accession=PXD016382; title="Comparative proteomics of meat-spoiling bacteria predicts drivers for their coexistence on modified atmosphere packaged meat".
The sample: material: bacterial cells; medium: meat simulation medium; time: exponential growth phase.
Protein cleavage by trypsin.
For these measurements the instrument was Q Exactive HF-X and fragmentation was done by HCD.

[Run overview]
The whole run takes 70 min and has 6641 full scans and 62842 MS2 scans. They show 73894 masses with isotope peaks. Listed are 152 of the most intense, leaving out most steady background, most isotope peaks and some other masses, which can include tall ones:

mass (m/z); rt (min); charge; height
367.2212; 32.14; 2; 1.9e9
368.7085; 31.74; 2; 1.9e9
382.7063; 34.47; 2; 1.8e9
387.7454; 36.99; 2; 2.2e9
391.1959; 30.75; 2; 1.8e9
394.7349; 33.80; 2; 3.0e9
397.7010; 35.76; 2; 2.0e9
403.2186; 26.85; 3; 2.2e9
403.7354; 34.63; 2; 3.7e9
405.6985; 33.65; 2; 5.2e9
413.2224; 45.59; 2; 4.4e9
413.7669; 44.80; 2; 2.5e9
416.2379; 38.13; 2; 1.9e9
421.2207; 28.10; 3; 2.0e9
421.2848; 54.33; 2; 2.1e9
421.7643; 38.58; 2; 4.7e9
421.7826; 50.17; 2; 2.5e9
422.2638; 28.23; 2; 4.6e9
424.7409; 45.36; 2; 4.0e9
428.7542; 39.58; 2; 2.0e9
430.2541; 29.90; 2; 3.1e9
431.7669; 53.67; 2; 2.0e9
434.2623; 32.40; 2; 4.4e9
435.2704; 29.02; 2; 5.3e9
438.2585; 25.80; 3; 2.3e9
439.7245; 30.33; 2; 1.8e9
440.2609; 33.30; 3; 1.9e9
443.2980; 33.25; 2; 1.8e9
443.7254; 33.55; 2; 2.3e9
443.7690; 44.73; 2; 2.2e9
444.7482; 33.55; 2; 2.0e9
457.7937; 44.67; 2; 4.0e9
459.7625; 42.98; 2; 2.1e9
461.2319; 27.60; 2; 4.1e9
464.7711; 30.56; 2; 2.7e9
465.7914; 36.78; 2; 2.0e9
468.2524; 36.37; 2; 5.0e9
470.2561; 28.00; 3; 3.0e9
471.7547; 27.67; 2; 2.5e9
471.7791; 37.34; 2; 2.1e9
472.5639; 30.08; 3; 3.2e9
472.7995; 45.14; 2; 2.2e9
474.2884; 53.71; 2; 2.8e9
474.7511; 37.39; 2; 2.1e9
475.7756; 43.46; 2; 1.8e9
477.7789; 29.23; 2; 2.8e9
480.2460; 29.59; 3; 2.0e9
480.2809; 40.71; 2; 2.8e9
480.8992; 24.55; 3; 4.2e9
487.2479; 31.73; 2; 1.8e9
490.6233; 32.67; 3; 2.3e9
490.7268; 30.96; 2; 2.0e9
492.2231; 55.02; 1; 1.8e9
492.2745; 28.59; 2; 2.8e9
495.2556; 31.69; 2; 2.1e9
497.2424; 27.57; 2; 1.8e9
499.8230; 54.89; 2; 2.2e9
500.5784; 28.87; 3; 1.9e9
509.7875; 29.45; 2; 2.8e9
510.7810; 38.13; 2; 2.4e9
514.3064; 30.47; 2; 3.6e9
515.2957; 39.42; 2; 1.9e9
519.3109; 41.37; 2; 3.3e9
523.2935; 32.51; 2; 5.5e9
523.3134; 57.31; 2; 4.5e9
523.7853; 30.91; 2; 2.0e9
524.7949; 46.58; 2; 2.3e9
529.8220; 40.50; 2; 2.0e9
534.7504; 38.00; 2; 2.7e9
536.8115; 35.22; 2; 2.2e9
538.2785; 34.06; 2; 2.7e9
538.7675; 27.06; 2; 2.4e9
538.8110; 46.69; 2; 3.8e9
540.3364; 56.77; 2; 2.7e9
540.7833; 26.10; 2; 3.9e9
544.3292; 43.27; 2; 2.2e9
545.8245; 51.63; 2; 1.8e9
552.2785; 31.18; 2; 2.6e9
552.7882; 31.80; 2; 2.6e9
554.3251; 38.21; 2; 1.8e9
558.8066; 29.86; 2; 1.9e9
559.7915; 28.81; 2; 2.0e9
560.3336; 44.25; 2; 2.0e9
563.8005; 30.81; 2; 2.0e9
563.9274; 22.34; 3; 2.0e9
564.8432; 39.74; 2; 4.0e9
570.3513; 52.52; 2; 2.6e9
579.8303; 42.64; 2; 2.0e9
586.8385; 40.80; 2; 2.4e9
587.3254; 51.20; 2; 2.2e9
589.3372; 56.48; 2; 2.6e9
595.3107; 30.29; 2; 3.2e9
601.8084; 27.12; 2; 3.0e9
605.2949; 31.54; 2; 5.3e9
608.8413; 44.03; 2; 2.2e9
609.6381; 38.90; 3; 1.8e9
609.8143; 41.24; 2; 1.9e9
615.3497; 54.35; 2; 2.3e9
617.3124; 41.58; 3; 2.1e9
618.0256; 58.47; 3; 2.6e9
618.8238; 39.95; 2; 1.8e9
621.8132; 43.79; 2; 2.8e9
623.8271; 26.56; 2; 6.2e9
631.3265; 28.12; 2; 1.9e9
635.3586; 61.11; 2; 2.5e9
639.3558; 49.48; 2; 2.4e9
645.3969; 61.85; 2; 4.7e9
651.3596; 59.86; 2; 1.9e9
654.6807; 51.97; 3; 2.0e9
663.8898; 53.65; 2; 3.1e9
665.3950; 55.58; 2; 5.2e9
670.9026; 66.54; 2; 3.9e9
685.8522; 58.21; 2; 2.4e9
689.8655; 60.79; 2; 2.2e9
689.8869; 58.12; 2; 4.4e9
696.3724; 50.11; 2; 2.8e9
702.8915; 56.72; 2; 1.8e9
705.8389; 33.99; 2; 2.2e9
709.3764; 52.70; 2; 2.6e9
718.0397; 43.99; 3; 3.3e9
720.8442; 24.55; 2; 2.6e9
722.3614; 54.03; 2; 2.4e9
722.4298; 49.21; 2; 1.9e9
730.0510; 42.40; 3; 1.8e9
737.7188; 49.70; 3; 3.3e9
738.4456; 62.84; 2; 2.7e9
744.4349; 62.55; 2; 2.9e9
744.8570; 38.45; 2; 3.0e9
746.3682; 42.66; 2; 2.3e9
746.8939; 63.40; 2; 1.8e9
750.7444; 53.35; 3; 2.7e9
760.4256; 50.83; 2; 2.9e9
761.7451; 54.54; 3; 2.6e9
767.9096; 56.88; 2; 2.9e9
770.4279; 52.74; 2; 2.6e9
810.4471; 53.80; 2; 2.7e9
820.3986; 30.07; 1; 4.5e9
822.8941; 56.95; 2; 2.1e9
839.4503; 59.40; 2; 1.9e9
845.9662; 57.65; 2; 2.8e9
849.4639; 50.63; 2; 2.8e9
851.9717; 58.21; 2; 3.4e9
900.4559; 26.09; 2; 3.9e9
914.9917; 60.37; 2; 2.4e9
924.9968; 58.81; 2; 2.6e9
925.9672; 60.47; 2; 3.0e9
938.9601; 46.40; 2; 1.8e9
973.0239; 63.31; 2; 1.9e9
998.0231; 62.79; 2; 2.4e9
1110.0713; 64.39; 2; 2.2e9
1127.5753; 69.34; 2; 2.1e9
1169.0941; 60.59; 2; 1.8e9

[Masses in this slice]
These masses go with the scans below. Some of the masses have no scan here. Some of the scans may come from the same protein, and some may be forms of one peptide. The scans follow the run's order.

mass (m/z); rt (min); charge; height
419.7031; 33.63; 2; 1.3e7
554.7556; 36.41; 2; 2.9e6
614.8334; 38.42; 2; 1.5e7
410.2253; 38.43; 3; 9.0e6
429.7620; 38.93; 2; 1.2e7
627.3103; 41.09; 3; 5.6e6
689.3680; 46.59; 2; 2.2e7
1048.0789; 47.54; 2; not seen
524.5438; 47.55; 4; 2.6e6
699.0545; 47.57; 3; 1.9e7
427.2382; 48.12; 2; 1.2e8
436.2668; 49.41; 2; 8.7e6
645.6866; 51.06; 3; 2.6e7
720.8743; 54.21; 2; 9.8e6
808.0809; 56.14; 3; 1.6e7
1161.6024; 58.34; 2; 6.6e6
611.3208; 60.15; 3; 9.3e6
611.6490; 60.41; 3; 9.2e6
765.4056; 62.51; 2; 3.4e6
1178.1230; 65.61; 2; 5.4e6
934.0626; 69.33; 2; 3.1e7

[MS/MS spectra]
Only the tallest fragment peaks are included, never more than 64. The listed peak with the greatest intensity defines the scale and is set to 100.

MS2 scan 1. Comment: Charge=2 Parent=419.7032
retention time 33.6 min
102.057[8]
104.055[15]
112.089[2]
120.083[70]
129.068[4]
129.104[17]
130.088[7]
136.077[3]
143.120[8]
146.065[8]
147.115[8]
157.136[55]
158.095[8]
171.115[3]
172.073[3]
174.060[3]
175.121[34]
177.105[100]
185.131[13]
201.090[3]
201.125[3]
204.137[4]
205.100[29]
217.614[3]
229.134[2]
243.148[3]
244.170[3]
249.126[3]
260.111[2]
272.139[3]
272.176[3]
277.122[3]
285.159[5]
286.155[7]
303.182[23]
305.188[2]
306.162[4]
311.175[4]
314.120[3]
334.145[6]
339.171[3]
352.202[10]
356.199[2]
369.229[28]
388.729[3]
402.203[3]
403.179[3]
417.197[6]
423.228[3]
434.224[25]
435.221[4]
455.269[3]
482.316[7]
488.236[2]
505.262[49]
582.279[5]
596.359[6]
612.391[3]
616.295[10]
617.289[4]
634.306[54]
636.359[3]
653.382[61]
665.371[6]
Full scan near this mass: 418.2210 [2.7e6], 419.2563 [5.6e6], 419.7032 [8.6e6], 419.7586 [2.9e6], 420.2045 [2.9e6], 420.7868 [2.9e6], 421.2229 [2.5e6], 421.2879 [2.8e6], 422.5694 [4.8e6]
Plausible peptides:
- GFEAMGAR (prob. 0.99)
From: UDP-N-acetylglucosamine 1-carboxyvinyltransferase (murA, A0AAW9JLJ6)
Matched peaks: y1 175.12, y3 303.18, y4 434.22, y4(2+) 217.61, y5 505.26, y6 634.31, b2 205.10, b3 334.15, y1-NH3 158.10, y2-NH3 229.13, y3-NH3 286.16, y4-NH3 417.20, y5-NH3 488.24, y6-H2O 616.30, a2 177.11, GA internal 129.07, EA internal 201.09, FE-CO internal 249.13, AMG internal 260.11, FE internal 277.12, immonium E 102.06, immonium M 104.06, immonium R-NH3 112.09, immonium F 120.08
Likely also present: AIGNLPPR, 2+, precursor 419.26. Ions: b2 185.13, y2 272.18, b4 356.20, y3 369.23, y4 482.32, y5 596.36, y6 653.38

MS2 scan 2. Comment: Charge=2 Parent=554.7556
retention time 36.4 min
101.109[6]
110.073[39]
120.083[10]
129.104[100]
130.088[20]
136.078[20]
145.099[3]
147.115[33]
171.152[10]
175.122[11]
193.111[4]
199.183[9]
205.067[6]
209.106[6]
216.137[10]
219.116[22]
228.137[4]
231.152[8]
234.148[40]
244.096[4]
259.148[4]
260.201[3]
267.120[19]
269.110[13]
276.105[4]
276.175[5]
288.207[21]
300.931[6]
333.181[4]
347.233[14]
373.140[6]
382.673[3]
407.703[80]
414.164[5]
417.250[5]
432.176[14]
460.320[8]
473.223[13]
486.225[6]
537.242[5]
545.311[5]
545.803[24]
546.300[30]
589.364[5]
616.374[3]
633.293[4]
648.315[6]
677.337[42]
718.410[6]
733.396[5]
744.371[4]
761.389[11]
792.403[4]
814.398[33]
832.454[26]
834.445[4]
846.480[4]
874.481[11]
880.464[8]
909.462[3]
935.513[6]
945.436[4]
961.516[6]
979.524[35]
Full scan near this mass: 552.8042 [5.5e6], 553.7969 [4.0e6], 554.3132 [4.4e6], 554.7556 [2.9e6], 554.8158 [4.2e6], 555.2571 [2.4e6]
Plausible peptides:
- YMHMEELR (prob. 0.99)
From: UDP-N-acetylglucosamine 1-carboxyvinyltransferase (murA, A0AAW9JLJ6)
Matched peaks: y1 175.12, y2 288.21, y3 417.25, y4 546.30, y5 677.34, y6 814.40, y6(2+) 407.70, y7 945.44, y7(2+) 473.22, b3 432.18, b3-H2O 414.16, a2 267.12, immonium H 110.07, immonium Y 136.08

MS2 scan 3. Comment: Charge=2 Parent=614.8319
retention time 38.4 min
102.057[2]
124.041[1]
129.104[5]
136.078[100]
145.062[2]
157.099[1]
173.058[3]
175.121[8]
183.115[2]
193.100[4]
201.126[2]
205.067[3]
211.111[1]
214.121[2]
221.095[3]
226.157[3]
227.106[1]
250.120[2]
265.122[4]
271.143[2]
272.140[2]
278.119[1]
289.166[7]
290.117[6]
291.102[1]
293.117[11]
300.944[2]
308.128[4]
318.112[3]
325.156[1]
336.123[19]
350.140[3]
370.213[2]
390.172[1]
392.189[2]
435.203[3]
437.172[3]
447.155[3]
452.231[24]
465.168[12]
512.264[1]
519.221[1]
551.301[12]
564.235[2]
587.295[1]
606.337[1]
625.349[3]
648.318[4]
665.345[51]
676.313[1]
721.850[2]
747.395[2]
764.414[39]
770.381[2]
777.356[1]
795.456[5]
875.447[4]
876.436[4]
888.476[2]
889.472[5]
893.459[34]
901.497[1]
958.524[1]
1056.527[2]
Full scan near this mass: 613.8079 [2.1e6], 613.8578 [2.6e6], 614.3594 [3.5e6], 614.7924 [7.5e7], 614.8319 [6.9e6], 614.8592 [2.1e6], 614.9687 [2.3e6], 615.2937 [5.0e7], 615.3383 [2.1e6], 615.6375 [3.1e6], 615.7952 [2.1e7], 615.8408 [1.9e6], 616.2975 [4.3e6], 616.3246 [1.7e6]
Plausible peptides:
- GVNYGIIEAHR (prob. 0.99)
From: Carbohydrate deacetylase (chbG, A0AAW9JZV3)
Matched peaks: y1 175.12, y4 512.26, y5 625.35, y7 795.46, y8 958.52, b2 157.10, b3 271.14, b6-NH3 587.30, a2 129.10, immonium E 102.06, immonium Y 136.08
Likely also present: DGYEVNVYNR, 2+, precursor 614.79. Ions: b2 173.06, y2 289.17, b3 336.12, y3 452.23, b4 465.17, y4 551.30, b5 564.24, y5 665.35, y6 764.41, b7 777.36, y7 893.46, y8 1056.53

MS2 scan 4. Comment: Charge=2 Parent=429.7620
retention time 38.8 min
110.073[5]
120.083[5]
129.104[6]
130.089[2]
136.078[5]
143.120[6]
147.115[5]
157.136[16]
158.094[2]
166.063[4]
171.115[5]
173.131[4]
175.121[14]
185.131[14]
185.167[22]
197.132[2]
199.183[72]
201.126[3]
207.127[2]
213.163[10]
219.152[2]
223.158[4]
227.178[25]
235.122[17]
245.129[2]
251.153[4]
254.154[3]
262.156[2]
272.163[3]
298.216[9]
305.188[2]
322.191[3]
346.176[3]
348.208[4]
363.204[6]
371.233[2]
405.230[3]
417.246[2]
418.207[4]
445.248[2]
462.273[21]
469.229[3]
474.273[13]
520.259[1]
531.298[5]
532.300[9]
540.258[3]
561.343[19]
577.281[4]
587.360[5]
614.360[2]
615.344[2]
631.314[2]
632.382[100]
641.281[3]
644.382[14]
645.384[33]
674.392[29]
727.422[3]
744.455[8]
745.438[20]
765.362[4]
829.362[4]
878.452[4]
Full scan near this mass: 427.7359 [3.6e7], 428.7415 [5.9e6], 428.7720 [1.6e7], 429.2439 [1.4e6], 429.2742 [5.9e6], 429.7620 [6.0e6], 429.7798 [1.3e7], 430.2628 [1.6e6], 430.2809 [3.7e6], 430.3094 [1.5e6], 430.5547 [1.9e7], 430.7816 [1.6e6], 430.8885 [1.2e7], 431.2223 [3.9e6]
Plausible peptides:
- IASLGIER (prob. 0.99)
From: Carbohydrate deacetylase (chbG, A0AAW9JZV3)
Matched peaks: y1 175.12, y3 417.25, y4 474.27, y5 587.36, y6 674.39, b2 185.13, b3 272.16, y1-NH3 158.09, y7-H2O 727.42, b3-H2O 254.15, a2 157.14
Likely also present: IPHISTGDM(+15.99)FR, 3+, precursor 430.55. Ions: y2 322.19, b3 348.21, y3 469.23, y5 641.28, y7 829.36

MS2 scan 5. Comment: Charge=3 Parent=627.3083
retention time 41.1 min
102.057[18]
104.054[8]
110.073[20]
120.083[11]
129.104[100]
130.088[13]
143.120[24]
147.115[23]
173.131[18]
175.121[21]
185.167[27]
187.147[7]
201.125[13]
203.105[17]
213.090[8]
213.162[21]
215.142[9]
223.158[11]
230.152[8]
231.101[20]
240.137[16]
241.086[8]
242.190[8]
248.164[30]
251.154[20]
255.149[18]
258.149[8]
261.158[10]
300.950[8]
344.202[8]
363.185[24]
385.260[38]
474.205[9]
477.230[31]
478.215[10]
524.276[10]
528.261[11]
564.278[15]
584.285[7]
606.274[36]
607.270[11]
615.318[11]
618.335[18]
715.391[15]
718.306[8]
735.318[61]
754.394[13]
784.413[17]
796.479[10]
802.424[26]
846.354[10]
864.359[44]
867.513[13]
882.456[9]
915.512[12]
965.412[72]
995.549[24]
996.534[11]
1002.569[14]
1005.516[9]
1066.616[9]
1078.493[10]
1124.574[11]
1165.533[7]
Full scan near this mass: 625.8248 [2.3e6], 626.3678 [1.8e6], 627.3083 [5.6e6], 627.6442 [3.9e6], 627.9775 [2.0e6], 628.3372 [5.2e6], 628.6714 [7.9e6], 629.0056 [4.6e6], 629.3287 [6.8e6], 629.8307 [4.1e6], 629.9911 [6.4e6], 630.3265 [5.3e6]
Plausible peptides:
- LKEMNVSITEEENGMR (prob. 0.99)
From: UDP-N-acetylglucosamine 1-carboxyvinyltransferase (murA, A0AAW9JLJ6)
Matched peaks: y1 175.12, y3 363.19, y4 477.23, y5 606.27, y6 735.32, y7 864.36, y8 965.41, y9 1078.49, y10 1165.53, b2 242.19, b6 715.39, b7 802.42, b8 915.51, y7-H2O 846.35, y8-H2O(2+) 474.21, b7-H2O 784.41, immonium E 102.06, immonium M 104.05
Likely also present: KELQMVFETK, 2+, precursor 626.84. Ions: y1 147.12, y2 248.16, b2 258.15, y4 524.28, y6 754.39, y7 882.46, b8 1005.52, y9 1124.57

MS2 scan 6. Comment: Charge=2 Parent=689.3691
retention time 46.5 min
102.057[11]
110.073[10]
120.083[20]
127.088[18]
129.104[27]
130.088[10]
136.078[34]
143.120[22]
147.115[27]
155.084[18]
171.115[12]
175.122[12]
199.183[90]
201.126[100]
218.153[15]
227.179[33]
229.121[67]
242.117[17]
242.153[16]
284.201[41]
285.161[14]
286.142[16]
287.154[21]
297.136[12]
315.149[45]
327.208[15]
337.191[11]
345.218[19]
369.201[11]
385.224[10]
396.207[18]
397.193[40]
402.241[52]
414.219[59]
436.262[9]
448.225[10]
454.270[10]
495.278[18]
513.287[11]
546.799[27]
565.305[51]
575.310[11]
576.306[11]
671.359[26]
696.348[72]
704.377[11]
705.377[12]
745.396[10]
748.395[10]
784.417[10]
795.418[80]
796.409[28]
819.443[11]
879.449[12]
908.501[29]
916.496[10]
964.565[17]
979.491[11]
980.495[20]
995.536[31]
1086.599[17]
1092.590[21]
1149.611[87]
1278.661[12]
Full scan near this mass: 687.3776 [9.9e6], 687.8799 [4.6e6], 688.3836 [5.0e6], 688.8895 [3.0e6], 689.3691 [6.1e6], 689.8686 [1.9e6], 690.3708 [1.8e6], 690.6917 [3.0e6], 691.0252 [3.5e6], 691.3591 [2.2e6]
Plausible peptides:
- VEGPSLVMYGPTK (prob. 0.99)
From: UDP-N-acetylglucosamine 1-carboxyvinyltransferase (murA, A0AAW9JLJ6)
Matched peaks: y1 147.12, y3 345.22, y4 402.24, y5 565.31, y6 696.35, y7 795.42, y8 908.50, y9 995.54, y10 1092.59, y10(2+) 546.80, y11 1149.61, y11(2+) 575.31, y12 1278.66, b2 229.12, b3 286.14, y1-H2O 129.10, y1-NH3 130.09, y3-H2O 327.21, a2 201.13, GP-CO internal 127.09, GP internal 155.08, GPS internal 242.12, immonium E 102.06, immonium Y 136.08

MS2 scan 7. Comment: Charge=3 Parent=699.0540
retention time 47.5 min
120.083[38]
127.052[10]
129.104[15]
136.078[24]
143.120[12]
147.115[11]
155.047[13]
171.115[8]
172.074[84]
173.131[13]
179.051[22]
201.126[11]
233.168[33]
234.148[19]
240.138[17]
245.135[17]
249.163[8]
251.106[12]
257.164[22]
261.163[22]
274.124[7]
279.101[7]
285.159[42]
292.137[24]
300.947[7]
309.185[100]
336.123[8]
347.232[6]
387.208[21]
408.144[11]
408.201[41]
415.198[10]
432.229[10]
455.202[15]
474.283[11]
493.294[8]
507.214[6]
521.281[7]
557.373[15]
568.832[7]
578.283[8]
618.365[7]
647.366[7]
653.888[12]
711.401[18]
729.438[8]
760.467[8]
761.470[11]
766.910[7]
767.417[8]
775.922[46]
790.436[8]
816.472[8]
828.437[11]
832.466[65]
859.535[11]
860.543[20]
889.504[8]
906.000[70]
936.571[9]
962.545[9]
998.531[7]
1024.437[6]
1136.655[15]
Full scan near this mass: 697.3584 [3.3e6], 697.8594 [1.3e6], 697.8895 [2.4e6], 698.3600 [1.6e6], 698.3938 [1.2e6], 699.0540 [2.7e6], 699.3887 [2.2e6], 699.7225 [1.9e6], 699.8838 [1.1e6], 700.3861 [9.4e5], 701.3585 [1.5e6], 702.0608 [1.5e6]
Plausible peptides:
- GNIFIEDAVAEHNKPLISK (prob. 0.99)
From: UDP-N-acetylglucosamine 1-carboxyvinyltransferase (murA, A0AAW9JLJ6)
Matched peaks: y1 147.12, y2 234.15, y3 347.23, y5 557.37, y8 936.57, y10 1136.66, y10(2+) 568.83, y11(2+) 618.37, y12(2+) 653.89, y13(2+) 711.40, y14(2+) 775.92, y15(2+) 832.47, y16(2+) 906.00, y17(2+) 962.55, b2 172.07, b3 285.16, b4 432.23, y1-H2O 129.10, y14-H2O(2+) 766.91, b2-NH3 155.05, b4-NH3 415.20, a3 257.16, AV-CO internal 143.12, AV internal 171.12, IS-CO internal 173.13, IS internal 201.13, IF-CO internal 233.17, IF internal 261.16, immonium F 120.08, y14-H2O(2+)+i 767.42

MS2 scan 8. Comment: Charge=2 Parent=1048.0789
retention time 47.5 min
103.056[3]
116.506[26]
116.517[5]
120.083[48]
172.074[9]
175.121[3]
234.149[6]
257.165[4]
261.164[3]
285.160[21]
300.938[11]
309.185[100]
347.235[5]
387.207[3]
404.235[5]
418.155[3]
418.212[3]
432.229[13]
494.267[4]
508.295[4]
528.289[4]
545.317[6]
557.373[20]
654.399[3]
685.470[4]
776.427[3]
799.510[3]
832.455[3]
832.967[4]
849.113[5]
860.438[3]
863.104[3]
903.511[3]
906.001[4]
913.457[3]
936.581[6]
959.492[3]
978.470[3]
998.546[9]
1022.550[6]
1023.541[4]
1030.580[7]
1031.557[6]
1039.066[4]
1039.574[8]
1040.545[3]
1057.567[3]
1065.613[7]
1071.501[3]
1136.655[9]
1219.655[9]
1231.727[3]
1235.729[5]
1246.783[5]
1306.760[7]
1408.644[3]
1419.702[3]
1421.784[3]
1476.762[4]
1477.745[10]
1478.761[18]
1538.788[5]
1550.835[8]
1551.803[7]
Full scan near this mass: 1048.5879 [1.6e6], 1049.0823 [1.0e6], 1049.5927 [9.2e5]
Same neutral mass as scan 7, in a different charge state and at about the same time. Recurring here: that scan's b4, y2, y3, y5, y8, y10, y15(2+) and y16(2+).
Plausible peptides:
- GNIFIEDAVAEHNKPLISK (prob. 0.99)
From: UDP-N-acetylglucosamine 1-carboxyvinyltransferase (murA, A0AAW9JLJ6)
Matched peaks: y2 234.15, y3 347.24, y5 557.37, y6 685.47, y7 799.51, y8 936.58, y9 1065.61, y10 1136.66, y11 1235.73, y12 1306.76, y13 1421.78, y14 1550.84, y15(2+) 832.46, y16(2+) 906.00, b2 172.07, b3 285.16, b4 432.23, b5 545.32, b8 860.44, b9 959.49, b14 1538.79, b5-NH3 528.29, a3 257.17, a4 404.24, parent-H2O(2+) 1039.07, parent-NH3(2+) 1039.57, immonium F 120.08

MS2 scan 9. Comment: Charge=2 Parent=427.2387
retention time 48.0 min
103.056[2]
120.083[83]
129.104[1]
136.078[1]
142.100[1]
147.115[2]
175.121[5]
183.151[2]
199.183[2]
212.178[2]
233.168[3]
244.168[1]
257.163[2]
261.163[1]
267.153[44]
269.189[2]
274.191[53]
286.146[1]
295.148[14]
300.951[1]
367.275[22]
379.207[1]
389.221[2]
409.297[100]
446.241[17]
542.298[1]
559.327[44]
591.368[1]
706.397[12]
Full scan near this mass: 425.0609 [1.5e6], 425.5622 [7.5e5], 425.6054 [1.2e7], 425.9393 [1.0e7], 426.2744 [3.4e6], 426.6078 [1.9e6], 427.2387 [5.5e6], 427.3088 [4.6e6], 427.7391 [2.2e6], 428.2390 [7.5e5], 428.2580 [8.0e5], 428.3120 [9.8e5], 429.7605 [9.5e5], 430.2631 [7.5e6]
Plausible peptides: none found

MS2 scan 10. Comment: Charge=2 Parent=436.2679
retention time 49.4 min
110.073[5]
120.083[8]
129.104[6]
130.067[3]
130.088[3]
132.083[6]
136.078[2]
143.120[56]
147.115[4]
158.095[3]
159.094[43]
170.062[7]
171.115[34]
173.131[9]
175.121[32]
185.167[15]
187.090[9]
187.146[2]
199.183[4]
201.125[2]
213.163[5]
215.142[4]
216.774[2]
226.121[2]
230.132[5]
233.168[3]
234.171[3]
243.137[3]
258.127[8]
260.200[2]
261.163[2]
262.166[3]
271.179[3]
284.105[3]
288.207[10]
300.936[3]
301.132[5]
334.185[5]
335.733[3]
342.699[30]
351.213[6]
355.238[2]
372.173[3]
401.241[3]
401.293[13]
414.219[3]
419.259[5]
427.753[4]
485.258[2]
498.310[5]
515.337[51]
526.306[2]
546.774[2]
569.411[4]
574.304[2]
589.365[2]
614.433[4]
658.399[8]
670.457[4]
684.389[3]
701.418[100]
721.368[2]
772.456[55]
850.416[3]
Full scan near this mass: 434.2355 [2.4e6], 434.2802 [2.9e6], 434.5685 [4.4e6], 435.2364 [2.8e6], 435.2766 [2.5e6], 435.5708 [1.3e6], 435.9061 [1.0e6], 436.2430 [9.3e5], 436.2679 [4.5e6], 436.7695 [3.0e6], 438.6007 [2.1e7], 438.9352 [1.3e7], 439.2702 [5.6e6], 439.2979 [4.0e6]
Plausible peptides:
- YHGILIR (prob. 0.60)
- other (prob. 0.40)
Matched peaks: y1 175.12, y2 288.21, y3 401.29, b2 301.13, y1-NH3 158.10, y2-NH3 271.18, parent-NH3(2+) 427.75, immonium H 110.07, immonium Y 136.08

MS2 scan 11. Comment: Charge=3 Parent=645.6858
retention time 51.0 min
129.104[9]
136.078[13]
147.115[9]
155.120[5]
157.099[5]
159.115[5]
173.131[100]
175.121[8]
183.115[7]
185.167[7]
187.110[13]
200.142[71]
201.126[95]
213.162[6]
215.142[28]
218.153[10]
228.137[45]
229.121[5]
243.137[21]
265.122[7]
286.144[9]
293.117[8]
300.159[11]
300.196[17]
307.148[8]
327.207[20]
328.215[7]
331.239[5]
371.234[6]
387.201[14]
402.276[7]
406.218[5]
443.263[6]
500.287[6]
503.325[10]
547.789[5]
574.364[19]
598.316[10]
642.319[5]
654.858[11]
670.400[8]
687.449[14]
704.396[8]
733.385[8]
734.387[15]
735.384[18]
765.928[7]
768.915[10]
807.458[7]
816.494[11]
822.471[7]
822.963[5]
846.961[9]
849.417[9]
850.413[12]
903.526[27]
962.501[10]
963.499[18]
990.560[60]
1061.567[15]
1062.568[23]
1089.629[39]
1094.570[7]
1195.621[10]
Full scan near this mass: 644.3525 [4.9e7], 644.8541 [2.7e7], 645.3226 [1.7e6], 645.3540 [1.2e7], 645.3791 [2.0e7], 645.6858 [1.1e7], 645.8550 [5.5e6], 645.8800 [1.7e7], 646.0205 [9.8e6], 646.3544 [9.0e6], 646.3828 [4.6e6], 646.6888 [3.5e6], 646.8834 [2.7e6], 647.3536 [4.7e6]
Plausible peptides:
- IEGVEVLTGTEHGIIPDR (prob. 0.99)
From: UDP-N-acetylglucosamine 1-carboxyvinyltransferase (murA, A0AAW9JLJ6)
Matched peaks: y1 175.12, y3 387.20, y4 500.29, y6 670.40, y7 807.46, y10 1094.57, y10(2+) 547.79, y11 1195.62, y11(2+) 598.32, y12(2+) 654.86, y13(2+) 704.40, y14(2+) 768.92, y16(2+) 846.96, b2 243.14, b3 300.16, b15-H2O(2+) 765.93, a2 215.14
Likely also present: SIVSSELATAIAK, 2+, precursor 645.38. Ions: y1 147.12, b2 201.13, y2 218.15, b3 300.20, y3 331.24, y4 402.28, y5 503.33, y6 574.36, y7 687.45, y8 816.49, y9 903.53, y10 990.56, y11 1089.63

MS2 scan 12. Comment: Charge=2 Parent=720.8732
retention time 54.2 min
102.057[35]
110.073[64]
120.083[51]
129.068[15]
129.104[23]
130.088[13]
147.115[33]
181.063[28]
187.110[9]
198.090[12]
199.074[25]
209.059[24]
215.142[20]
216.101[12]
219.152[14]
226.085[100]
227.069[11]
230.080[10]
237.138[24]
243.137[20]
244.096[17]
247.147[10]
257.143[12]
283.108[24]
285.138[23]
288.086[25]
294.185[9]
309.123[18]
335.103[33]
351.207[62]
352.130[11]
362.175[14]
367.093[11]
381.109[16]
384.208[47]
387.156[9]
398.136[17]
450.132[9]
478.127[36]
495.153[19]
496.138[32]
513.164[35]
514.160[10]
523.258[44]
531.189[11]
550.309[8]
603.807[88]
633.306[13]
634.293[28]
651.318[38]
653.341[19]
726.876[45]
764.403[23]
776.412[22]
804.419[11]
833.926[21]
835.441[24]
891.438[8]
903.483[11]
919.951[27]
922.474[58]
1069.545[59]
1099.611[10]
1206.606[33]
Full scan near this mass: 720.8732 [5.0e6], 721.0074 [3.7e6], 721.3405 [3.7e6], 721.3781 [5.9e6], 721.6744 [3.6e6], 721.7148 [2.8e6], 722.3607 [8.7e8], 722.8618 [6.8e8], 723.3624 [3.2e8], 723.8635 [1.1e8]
Plausible peptides:
- IEAGTFMVAAAMTK (prob. 0.60)
- other (prob. 0.40)
From: UDP-N-acetylglucosamine 1-carboxyvinyltransferase (murA, A0AAW9JLJ6), if the peptide is right
Matched peaks: y1 147.12, b2 243.14, y1-NH3 130.09, y3-NH3 362.18, y8-H2O 804.42, a2 215.14, immonium F 120.08

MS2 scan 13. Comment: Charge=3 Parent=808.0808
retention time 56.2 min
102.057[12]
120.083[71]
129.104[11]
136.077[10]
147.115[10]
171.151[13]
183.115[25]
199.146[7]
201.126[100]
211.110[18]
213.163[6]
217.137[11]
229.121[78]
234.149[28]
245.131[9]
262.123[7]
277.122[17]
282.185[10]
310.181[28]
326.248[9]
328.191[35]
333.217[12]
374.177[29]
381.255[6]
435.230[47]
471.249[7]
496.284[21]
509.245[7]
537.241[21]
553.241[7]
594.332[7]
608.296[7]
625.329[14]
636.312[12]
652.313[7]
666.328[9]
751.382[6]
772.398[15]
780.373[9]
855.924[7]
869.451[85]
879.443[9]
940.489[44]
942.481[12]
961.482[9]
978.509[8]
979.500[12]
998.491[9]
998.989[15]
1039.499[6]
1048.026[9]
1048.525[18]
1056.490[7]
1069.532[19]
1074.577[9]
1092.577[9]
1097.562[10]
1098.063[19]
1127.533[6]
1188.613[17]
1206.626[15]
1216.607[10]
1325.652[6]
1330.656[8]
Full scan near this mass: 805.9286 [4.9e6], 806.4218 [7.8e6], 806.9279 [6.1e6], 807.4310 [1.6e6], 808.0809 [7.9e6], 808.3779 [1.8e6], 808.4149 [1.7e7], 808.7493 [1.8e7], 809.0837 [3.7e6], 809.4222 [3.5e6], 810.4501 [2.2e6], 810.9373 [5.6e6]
Plausible peptides:
- EVVVNATHELNFEAPFEYVSK (prob. 0.99)
From: UDP-N-acetylglucosamine 1-carboxyvinyltransferase (murA, A0AAW9JLJ6)
Matched peaks: y1 147.12, y2 234.15, y3 333.22, y4 496.28, y5 625.33, y6 772.40, y7 869.45, y7(2+) 435.23, y8 940.49, y9 1069.53, y10 1216.61, y11 1330.66, y17(2+) 998.49, y18(2+) 1048.03, y19(2+) 1097.56, b2 229.12, b3 328.19, b9 979.50, b10 1092.58, b11 1206.63, y1-H2O 129.10, y5-NH3 608.30, y18-NH3(2+) 1039.50, b2-H2O 211.11, b3-H2O 310.18, b6-H2O 594.33, b9-H2O 961.48, b10-H2O 1074.58, b11-H2O 1188.61, a1 102.06, a2 201.13, VV-CO internal 171.15, VV internal 199.15, PF-CO internal 217.14, PF internal 245.13, NF internal 262.12, FE internal 277.12, PFE internal 374.18, PFEY internal 537.24, PFEYV internal 636.31, immonium F 120.08, immonium Y 136.08, y17(2+)+i 998.99, y18(2+)+i 1048.53, y19(2+)+i 1098.06

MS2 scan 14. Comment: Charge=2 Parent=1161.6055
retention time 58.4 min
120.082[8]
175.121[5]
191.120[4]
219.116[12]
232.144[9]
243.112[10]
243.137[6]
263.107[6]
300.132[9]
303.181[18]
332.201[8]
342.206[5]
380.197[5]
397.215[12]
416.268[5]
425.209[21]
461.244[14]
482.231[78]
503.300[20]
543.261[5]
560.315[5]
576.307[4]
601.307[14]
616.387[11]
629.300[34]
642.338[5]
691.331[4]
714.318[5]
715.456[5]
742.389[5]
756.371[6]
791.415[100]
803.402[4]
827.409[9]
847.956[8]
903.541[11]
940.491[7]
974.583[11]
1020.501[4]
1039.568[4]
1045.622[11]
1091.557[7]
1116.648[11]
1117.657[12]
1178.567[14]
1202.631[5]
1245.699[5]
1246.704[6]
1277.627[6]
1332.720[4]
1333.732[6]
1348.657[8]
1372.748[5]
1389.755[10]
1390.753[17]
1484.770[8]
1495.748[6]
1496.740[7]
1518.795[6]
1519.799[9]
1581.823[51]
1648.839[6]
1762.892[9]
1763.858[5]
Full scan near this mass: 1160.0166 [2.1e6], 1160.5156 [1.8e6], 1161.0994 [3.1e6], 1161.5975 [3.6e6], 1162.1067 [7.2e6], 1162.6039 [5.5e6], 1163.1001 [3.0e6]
Plausible peptides: none found

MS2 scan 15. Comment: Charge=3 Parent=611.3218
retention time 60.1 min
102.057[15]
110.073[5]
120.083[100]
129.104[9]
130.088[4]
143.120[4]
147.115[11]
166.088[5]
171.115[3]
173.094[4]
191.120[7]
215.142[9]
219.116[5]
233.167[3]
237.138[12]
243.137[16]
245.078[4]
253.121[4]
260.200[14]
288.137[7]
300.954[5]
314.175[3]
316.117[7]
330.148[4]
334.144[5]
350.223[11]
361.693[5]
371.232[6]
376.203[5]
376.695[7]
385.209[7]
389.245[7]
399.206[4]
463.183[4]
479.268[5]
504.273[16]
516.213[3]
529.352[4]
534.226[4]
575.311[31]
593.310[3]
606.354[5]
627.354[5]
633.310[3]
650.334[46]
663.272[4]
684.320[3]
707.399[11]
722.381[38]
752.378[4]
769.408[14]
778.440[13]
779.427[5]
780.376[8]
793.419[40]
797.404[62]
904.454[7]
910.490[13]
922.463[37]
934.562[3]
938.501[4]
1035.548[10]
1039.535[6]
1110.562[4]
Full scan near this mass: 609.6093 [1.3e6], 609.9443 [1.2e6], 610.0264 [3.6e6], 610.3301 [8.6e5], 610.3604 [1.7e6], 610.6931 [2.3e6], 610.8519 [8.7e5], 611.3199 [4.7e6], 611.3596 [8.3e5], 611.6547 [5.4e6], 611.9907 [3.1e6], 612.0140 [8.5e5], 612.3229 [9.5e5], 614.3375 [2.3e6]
Plausible peptides:
- VHIENGFIEAFADELK (prob. 0.99)
From: UDP-N-acetylglucosamine 1-carboxyvinyltransferase (murA, A0AAW9JLJ6)
Matched peaks: y1 147.12, y2 260.20, y3 389.25, y4 504.27, y5 575.31, y6 722.38, y6(2+) 361.69, y7 793.42, y8 922.46, y9 1035.55, b2 237.14, b3 350.22, b4 479.27, b5 593.31, b6 650.33, b7 797.40, b7(2+) 399.21, b8 910.49, b9 1039.54, b10 1110.56, y1-H2O 129.10, y1-NH3 130.09, y3-H2O 371.23, y8-H2O 904.45, b6-NH3 633.31, b7-NH3 780.38, a7 769.41, AF-CO internal 191.12, IE-CO internal 215.14, AF internal 219.12, IE internal 243.14, DE internal 245.08, IEA internal 314.18, ADE internal 316.12, FAD internal 334.14, immonium E 102.06, immonium H 110.07, immonium F 120.08

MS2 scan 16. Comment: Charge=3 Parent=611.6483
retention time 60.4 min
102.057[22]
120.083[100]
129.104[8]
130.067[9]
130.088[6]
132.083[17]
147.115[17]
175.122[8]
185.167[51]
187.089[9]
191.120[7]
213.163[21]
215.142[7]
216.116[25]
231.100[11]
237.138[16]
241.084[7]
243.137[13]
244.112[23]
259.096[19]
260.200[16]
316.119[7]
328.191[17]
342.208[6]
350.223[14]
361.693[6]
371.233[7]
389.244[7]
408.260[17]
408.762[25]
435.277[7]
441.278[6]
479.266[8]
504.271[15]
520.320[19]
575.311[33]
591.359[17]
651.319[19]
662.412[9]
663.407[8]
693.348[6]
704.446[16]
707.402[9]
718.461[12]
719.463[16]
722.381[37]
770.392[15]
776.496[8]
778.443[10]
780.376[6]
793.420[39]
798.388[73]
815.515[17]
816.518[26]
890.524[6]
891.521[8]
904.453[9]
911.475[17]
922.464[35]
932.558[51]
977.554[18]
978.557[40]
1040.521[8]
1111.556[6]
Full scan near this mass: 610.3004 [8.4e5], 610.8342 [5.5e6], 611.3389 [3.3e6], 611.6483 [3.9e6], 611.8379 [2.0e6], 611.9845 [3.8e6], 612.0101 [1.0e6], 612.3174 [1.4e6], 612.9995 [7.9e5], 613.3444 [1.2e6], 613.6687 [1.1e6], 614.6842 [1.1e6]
Compared with scan 15, this peptide measures about 0.98 Da heavier. Recurring here: that scan's y2, y3, y4, y5, y6, y6(2+), y7 and y8. Shifted by that mass: that scan's b6 to 651.32, b7 to 798.39, b8 to 911.48, b9 to 1040.52, b10 to 1111.56.
Plausible peptides:
- VHIEN(+0.98)GFIEAFADELK (prob. 0.95)
From: UDP-N-acetylglucosamine 1-carboxyvinyltransferase (murA, A0AAW9JLJ6)
Matched peaks: y1 147.12, y2 260.20, y3 389.24, y4 504.27, y5 575.31, y6 722.38, y6(2+) 361.69, y7 793.42, y8 922.46, b2 237.14, b3 350.22, b4 479.27, b6 651.32, b7 798.39, b8 911.48, b9 1040.52, b10 1111.56, y1-H2O 129.10, y1-NH3 130.09, y3-H2O 371.23, y8-H2O 904.45, b7-H2O 780.38, a7 770.39, IE-CO internal 215.14, IE internal 243.14, ADE internal 316.12, immonium E 102.06, immonium F 120.08

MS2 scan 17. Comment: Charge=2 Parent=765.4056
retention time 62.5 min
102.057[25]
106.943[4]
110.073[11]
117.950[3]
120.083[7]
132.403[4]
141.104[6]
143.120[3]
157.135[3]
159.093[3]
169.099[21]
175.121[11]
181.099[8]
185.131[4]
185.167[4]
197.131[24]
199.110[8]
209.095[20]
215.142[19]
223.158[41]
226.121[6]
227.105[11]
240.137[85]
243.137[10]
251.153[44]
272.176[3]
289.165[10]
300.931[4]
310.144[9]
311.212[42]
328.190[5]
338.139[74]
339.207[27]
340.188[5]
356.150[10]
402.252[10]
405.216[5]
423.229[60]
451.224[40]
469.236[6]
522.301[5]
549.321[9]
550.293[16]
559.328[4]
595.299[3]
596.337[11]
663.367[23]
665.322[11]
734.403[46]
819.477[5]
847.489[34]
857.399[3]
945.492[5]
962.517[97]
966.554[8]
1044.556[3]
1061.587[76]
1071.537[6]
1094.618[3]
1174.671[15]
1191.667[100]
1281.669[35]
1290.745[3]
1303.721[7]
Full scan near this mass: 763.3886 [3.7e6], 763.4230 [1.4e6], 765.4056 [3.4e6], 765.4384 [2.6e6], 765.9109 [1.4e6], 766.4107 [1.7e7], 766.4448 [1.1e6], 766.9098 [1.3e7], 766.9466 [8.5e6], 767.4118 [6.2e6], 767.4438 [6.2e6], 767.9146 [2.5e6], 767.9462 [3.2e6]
Plausible peptides:
- EPEIVDLANFLNR (prob. 0.90)
From: UDP-N-acetylglucosamine 1-carboxyvinyltransferase (murA, A0AAW9JLJ6)
Matched peaks: y1 175.12, y2 289.17, y3 402.25, y4 549.32, y5 663.37, y6 734.40, y7 847.49, y8 962.52, y9 1061.59, y10 1174.67, y11 1303.72, b2 227.11, b3 356.15, b4 469.24, y8-NH3 945.49, y9-NH3 1044.56, b2-H2O 209.10, b3-H2O 338.14, b4-H2O 451.22, b5-H2O 550.29, b6-H2O 665.32, a1 102.06, a2 199.11, LA-CO internal 157.14, LA internal 185.13, EI-CO internal 215.14, EI internal 243.14, IVD internal 328.19, immonium F 120.08

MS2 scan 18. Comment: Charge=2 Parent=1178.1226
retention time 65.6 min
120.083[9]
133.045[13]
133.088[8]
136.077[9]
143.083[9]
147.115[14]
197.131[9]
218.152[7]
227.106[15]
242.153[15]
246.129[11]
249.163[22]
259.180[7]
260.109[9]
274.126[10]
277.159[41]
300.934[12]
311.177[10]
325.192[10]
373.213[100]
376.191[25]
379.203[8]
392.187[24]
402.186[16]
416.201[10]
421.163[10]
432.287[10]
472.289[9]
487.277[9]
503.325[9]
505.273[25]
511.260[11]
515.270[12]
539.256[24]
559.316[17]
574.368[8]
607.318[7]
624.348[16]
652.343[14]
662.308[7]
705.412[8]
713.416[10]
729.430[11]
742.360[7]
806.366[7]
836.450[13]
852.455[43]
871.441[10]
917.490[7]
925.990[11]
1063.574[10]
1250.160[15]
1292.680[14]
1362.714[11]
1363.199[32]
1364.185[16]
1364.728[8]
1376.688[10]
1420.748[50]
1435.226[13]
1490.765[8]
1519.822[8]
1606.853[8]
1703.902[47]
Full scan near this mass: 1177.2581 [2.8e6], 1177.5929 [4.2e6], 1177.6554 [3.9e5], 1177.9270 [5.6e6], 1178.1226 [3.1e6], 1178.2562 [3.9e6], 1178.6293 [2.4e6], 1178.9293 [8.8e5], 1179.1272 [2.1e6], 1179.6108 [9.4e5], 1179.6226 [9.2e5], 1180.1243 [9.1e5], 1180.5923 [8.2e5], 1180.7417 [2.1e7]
Plausible peptides:
- IYLDFPSVGATQNIMMAATLAK (prob. 0.98)
From: UDP-N-acetylglucosamine 1-carboxyvinyltransferase (murA, A0AAW9JLJ6)
Matched peaks: y1 147.12, y2 218.15, y4 432.29, y5 503.33, y6 574.37, y7 705.41, y8 836.45, y10 1063.57, y12 1292.68, y14 1420.75, y15 1519.82, y16 1606.85, y17 1703.90, y17(2+) 852.46, y18(2+) 925.99, b2 277.16, b4 505.27, b5 652.34, b8-H2O 917.49, a2 249.16, a5 624.35, MAA internal 274.13, LDF internal 376.19, YLD internal 392.19, YLDF internal 539.26, immonium F 120.08, immonium Y 136.08
Likely also present: AAVC(+57.02)LM(+15.99)GSPEPIQFSHWLLSSSWAEGLSVPEK, 3+, precursor 1177.26. Ions: b2 143.08, b3 242.15, y3 373.21, b4 402.19, b5 515.27, y5 559.32, b6 662.31, b8 806.37, y13 1376.69

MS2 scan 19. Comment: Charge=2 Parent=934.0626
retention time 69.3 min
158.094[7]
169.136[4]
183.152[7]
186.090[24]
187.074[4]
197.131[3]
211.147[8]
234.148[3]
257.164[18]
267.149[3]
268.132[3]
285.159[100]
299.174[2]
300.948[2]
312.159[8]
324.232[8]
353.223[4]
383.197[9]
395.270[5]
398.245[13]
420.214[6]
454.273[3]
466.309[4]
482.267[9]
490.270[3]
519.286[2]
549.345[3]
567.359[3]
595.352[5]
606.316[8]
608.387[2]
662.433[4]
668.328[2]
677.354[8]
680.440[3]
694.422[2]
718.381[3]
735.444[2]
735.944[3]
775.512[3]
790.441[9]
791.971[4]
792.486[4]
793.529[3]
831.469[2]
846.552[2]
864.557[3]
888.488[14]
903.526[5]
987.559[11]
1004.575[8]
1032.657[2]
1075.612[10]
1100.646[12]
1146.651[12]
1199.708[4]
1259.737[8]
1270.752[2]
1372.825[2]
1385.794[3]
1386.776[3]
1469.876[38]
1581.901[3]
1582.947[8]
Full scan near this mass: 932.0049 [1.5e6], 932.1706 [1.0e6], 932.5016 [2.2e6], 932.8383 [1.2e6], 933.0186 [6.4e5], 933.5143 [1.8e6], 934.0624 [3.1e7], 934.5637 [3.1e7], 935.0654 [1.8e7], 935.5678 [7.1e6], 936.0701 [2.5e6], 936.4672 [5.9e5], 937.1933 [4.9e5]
Plausible peptides:
- NAVLPILAATILASVGESK (prob. 0.99)
From: UDP-N-acetylglucosamine 1-carboxyvinyltransferase (murA, A0AAW9JLJ6)
Matched peaks: y2 234.15, y4 420.21, y5 519.29, y6 606.32, y7 677.35, y8 790.44, y9 903.53, y10 1004.58, y11 1075.61, y12 1146.65, y13 1259.74, y14 1372.83, y15 1469.88, y15(2+) 735.44, b2 186.09, b3 285.16, b4 398.25, b6 608.39, b3-H2O 267.15, b3-NH3 268.13, a2 158.09, a3 257.16, LP-CO internal 183.15, GE internal 187.07, LP internal 211.15, LPI internal 324.23, PILA internal 395.27, PILAA internal 466.31, PILAAT internal 567.36, y15(2+)+i 735.94

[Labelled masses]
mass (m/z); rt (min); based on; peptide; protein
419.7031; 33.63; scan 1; GFEAMGAR; murA
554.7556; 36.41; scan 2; YMHMEELR; murA
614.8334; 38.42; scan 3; GVNYGIIEAHR; chbG
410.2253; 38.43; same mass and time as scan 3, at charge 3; GVNYGIIEAHR; chbG
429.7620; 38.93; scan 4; IASLGIER; chbG
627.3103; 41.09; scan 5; LKEMNVSITEEENGMR; murA
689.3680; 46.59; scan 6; VEGPSLVMYGPTK; murA
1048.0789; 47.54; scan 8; GNIFIEDAVAEHNKPLISK; murA
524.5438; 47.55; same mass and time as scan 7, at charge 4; GNIFIEDAVAEHNKPLISK; murA
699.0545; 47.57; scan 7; GNIFIEDAVAEHNKPLISK; murA
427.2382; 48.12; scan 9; unknown; -
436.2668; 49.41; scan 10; YHGILIR (uncertain); -
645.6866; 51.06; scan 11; IEGVEVLTGTEHGIIPDR; murA
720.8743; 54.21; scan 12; IEAGTFMVAAAMTK (uncertain); murA, if the peptide is right
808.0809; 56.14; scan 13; EVVVNATHELNFEAPFEYVSK; murA
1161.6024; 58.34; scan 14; unknown; -
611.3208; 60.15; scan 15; VHIENGFIEAFADELK; murA
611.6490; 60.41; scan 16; VHIEN(+0.98)GFIEAFADELK; murA
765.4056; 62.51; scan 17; EPEIVDLANFLNR; murA
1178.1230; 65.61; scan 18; IYLDFPSVGATQNIMMAATLAK; murA
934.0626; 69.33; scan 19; NAVLPILAATILASVGESK; murA

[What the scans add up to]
- Scans 1, 2, 5, 6, 7, 8, 11, 13, 15, 16, 17, 18 and 19: 11 peptides of UDP-N-acetylglucosamine 1-carboxyvinyltransferase (murA, A0AAW9JLJ6). These scans cover residues 23-41, 73-93, 132-155, 159-180, 191-203, 218-235, 250-284, 334-341 and 349-361 of its 435 residues. Scan 12 may belong here too.
- Scans 3 and 4: 2 peptides of Carbohydrate deacetylase (chbG, A0AAW9JZV3). These scans cover residues 15-25 and 238-245 of its 252 residues.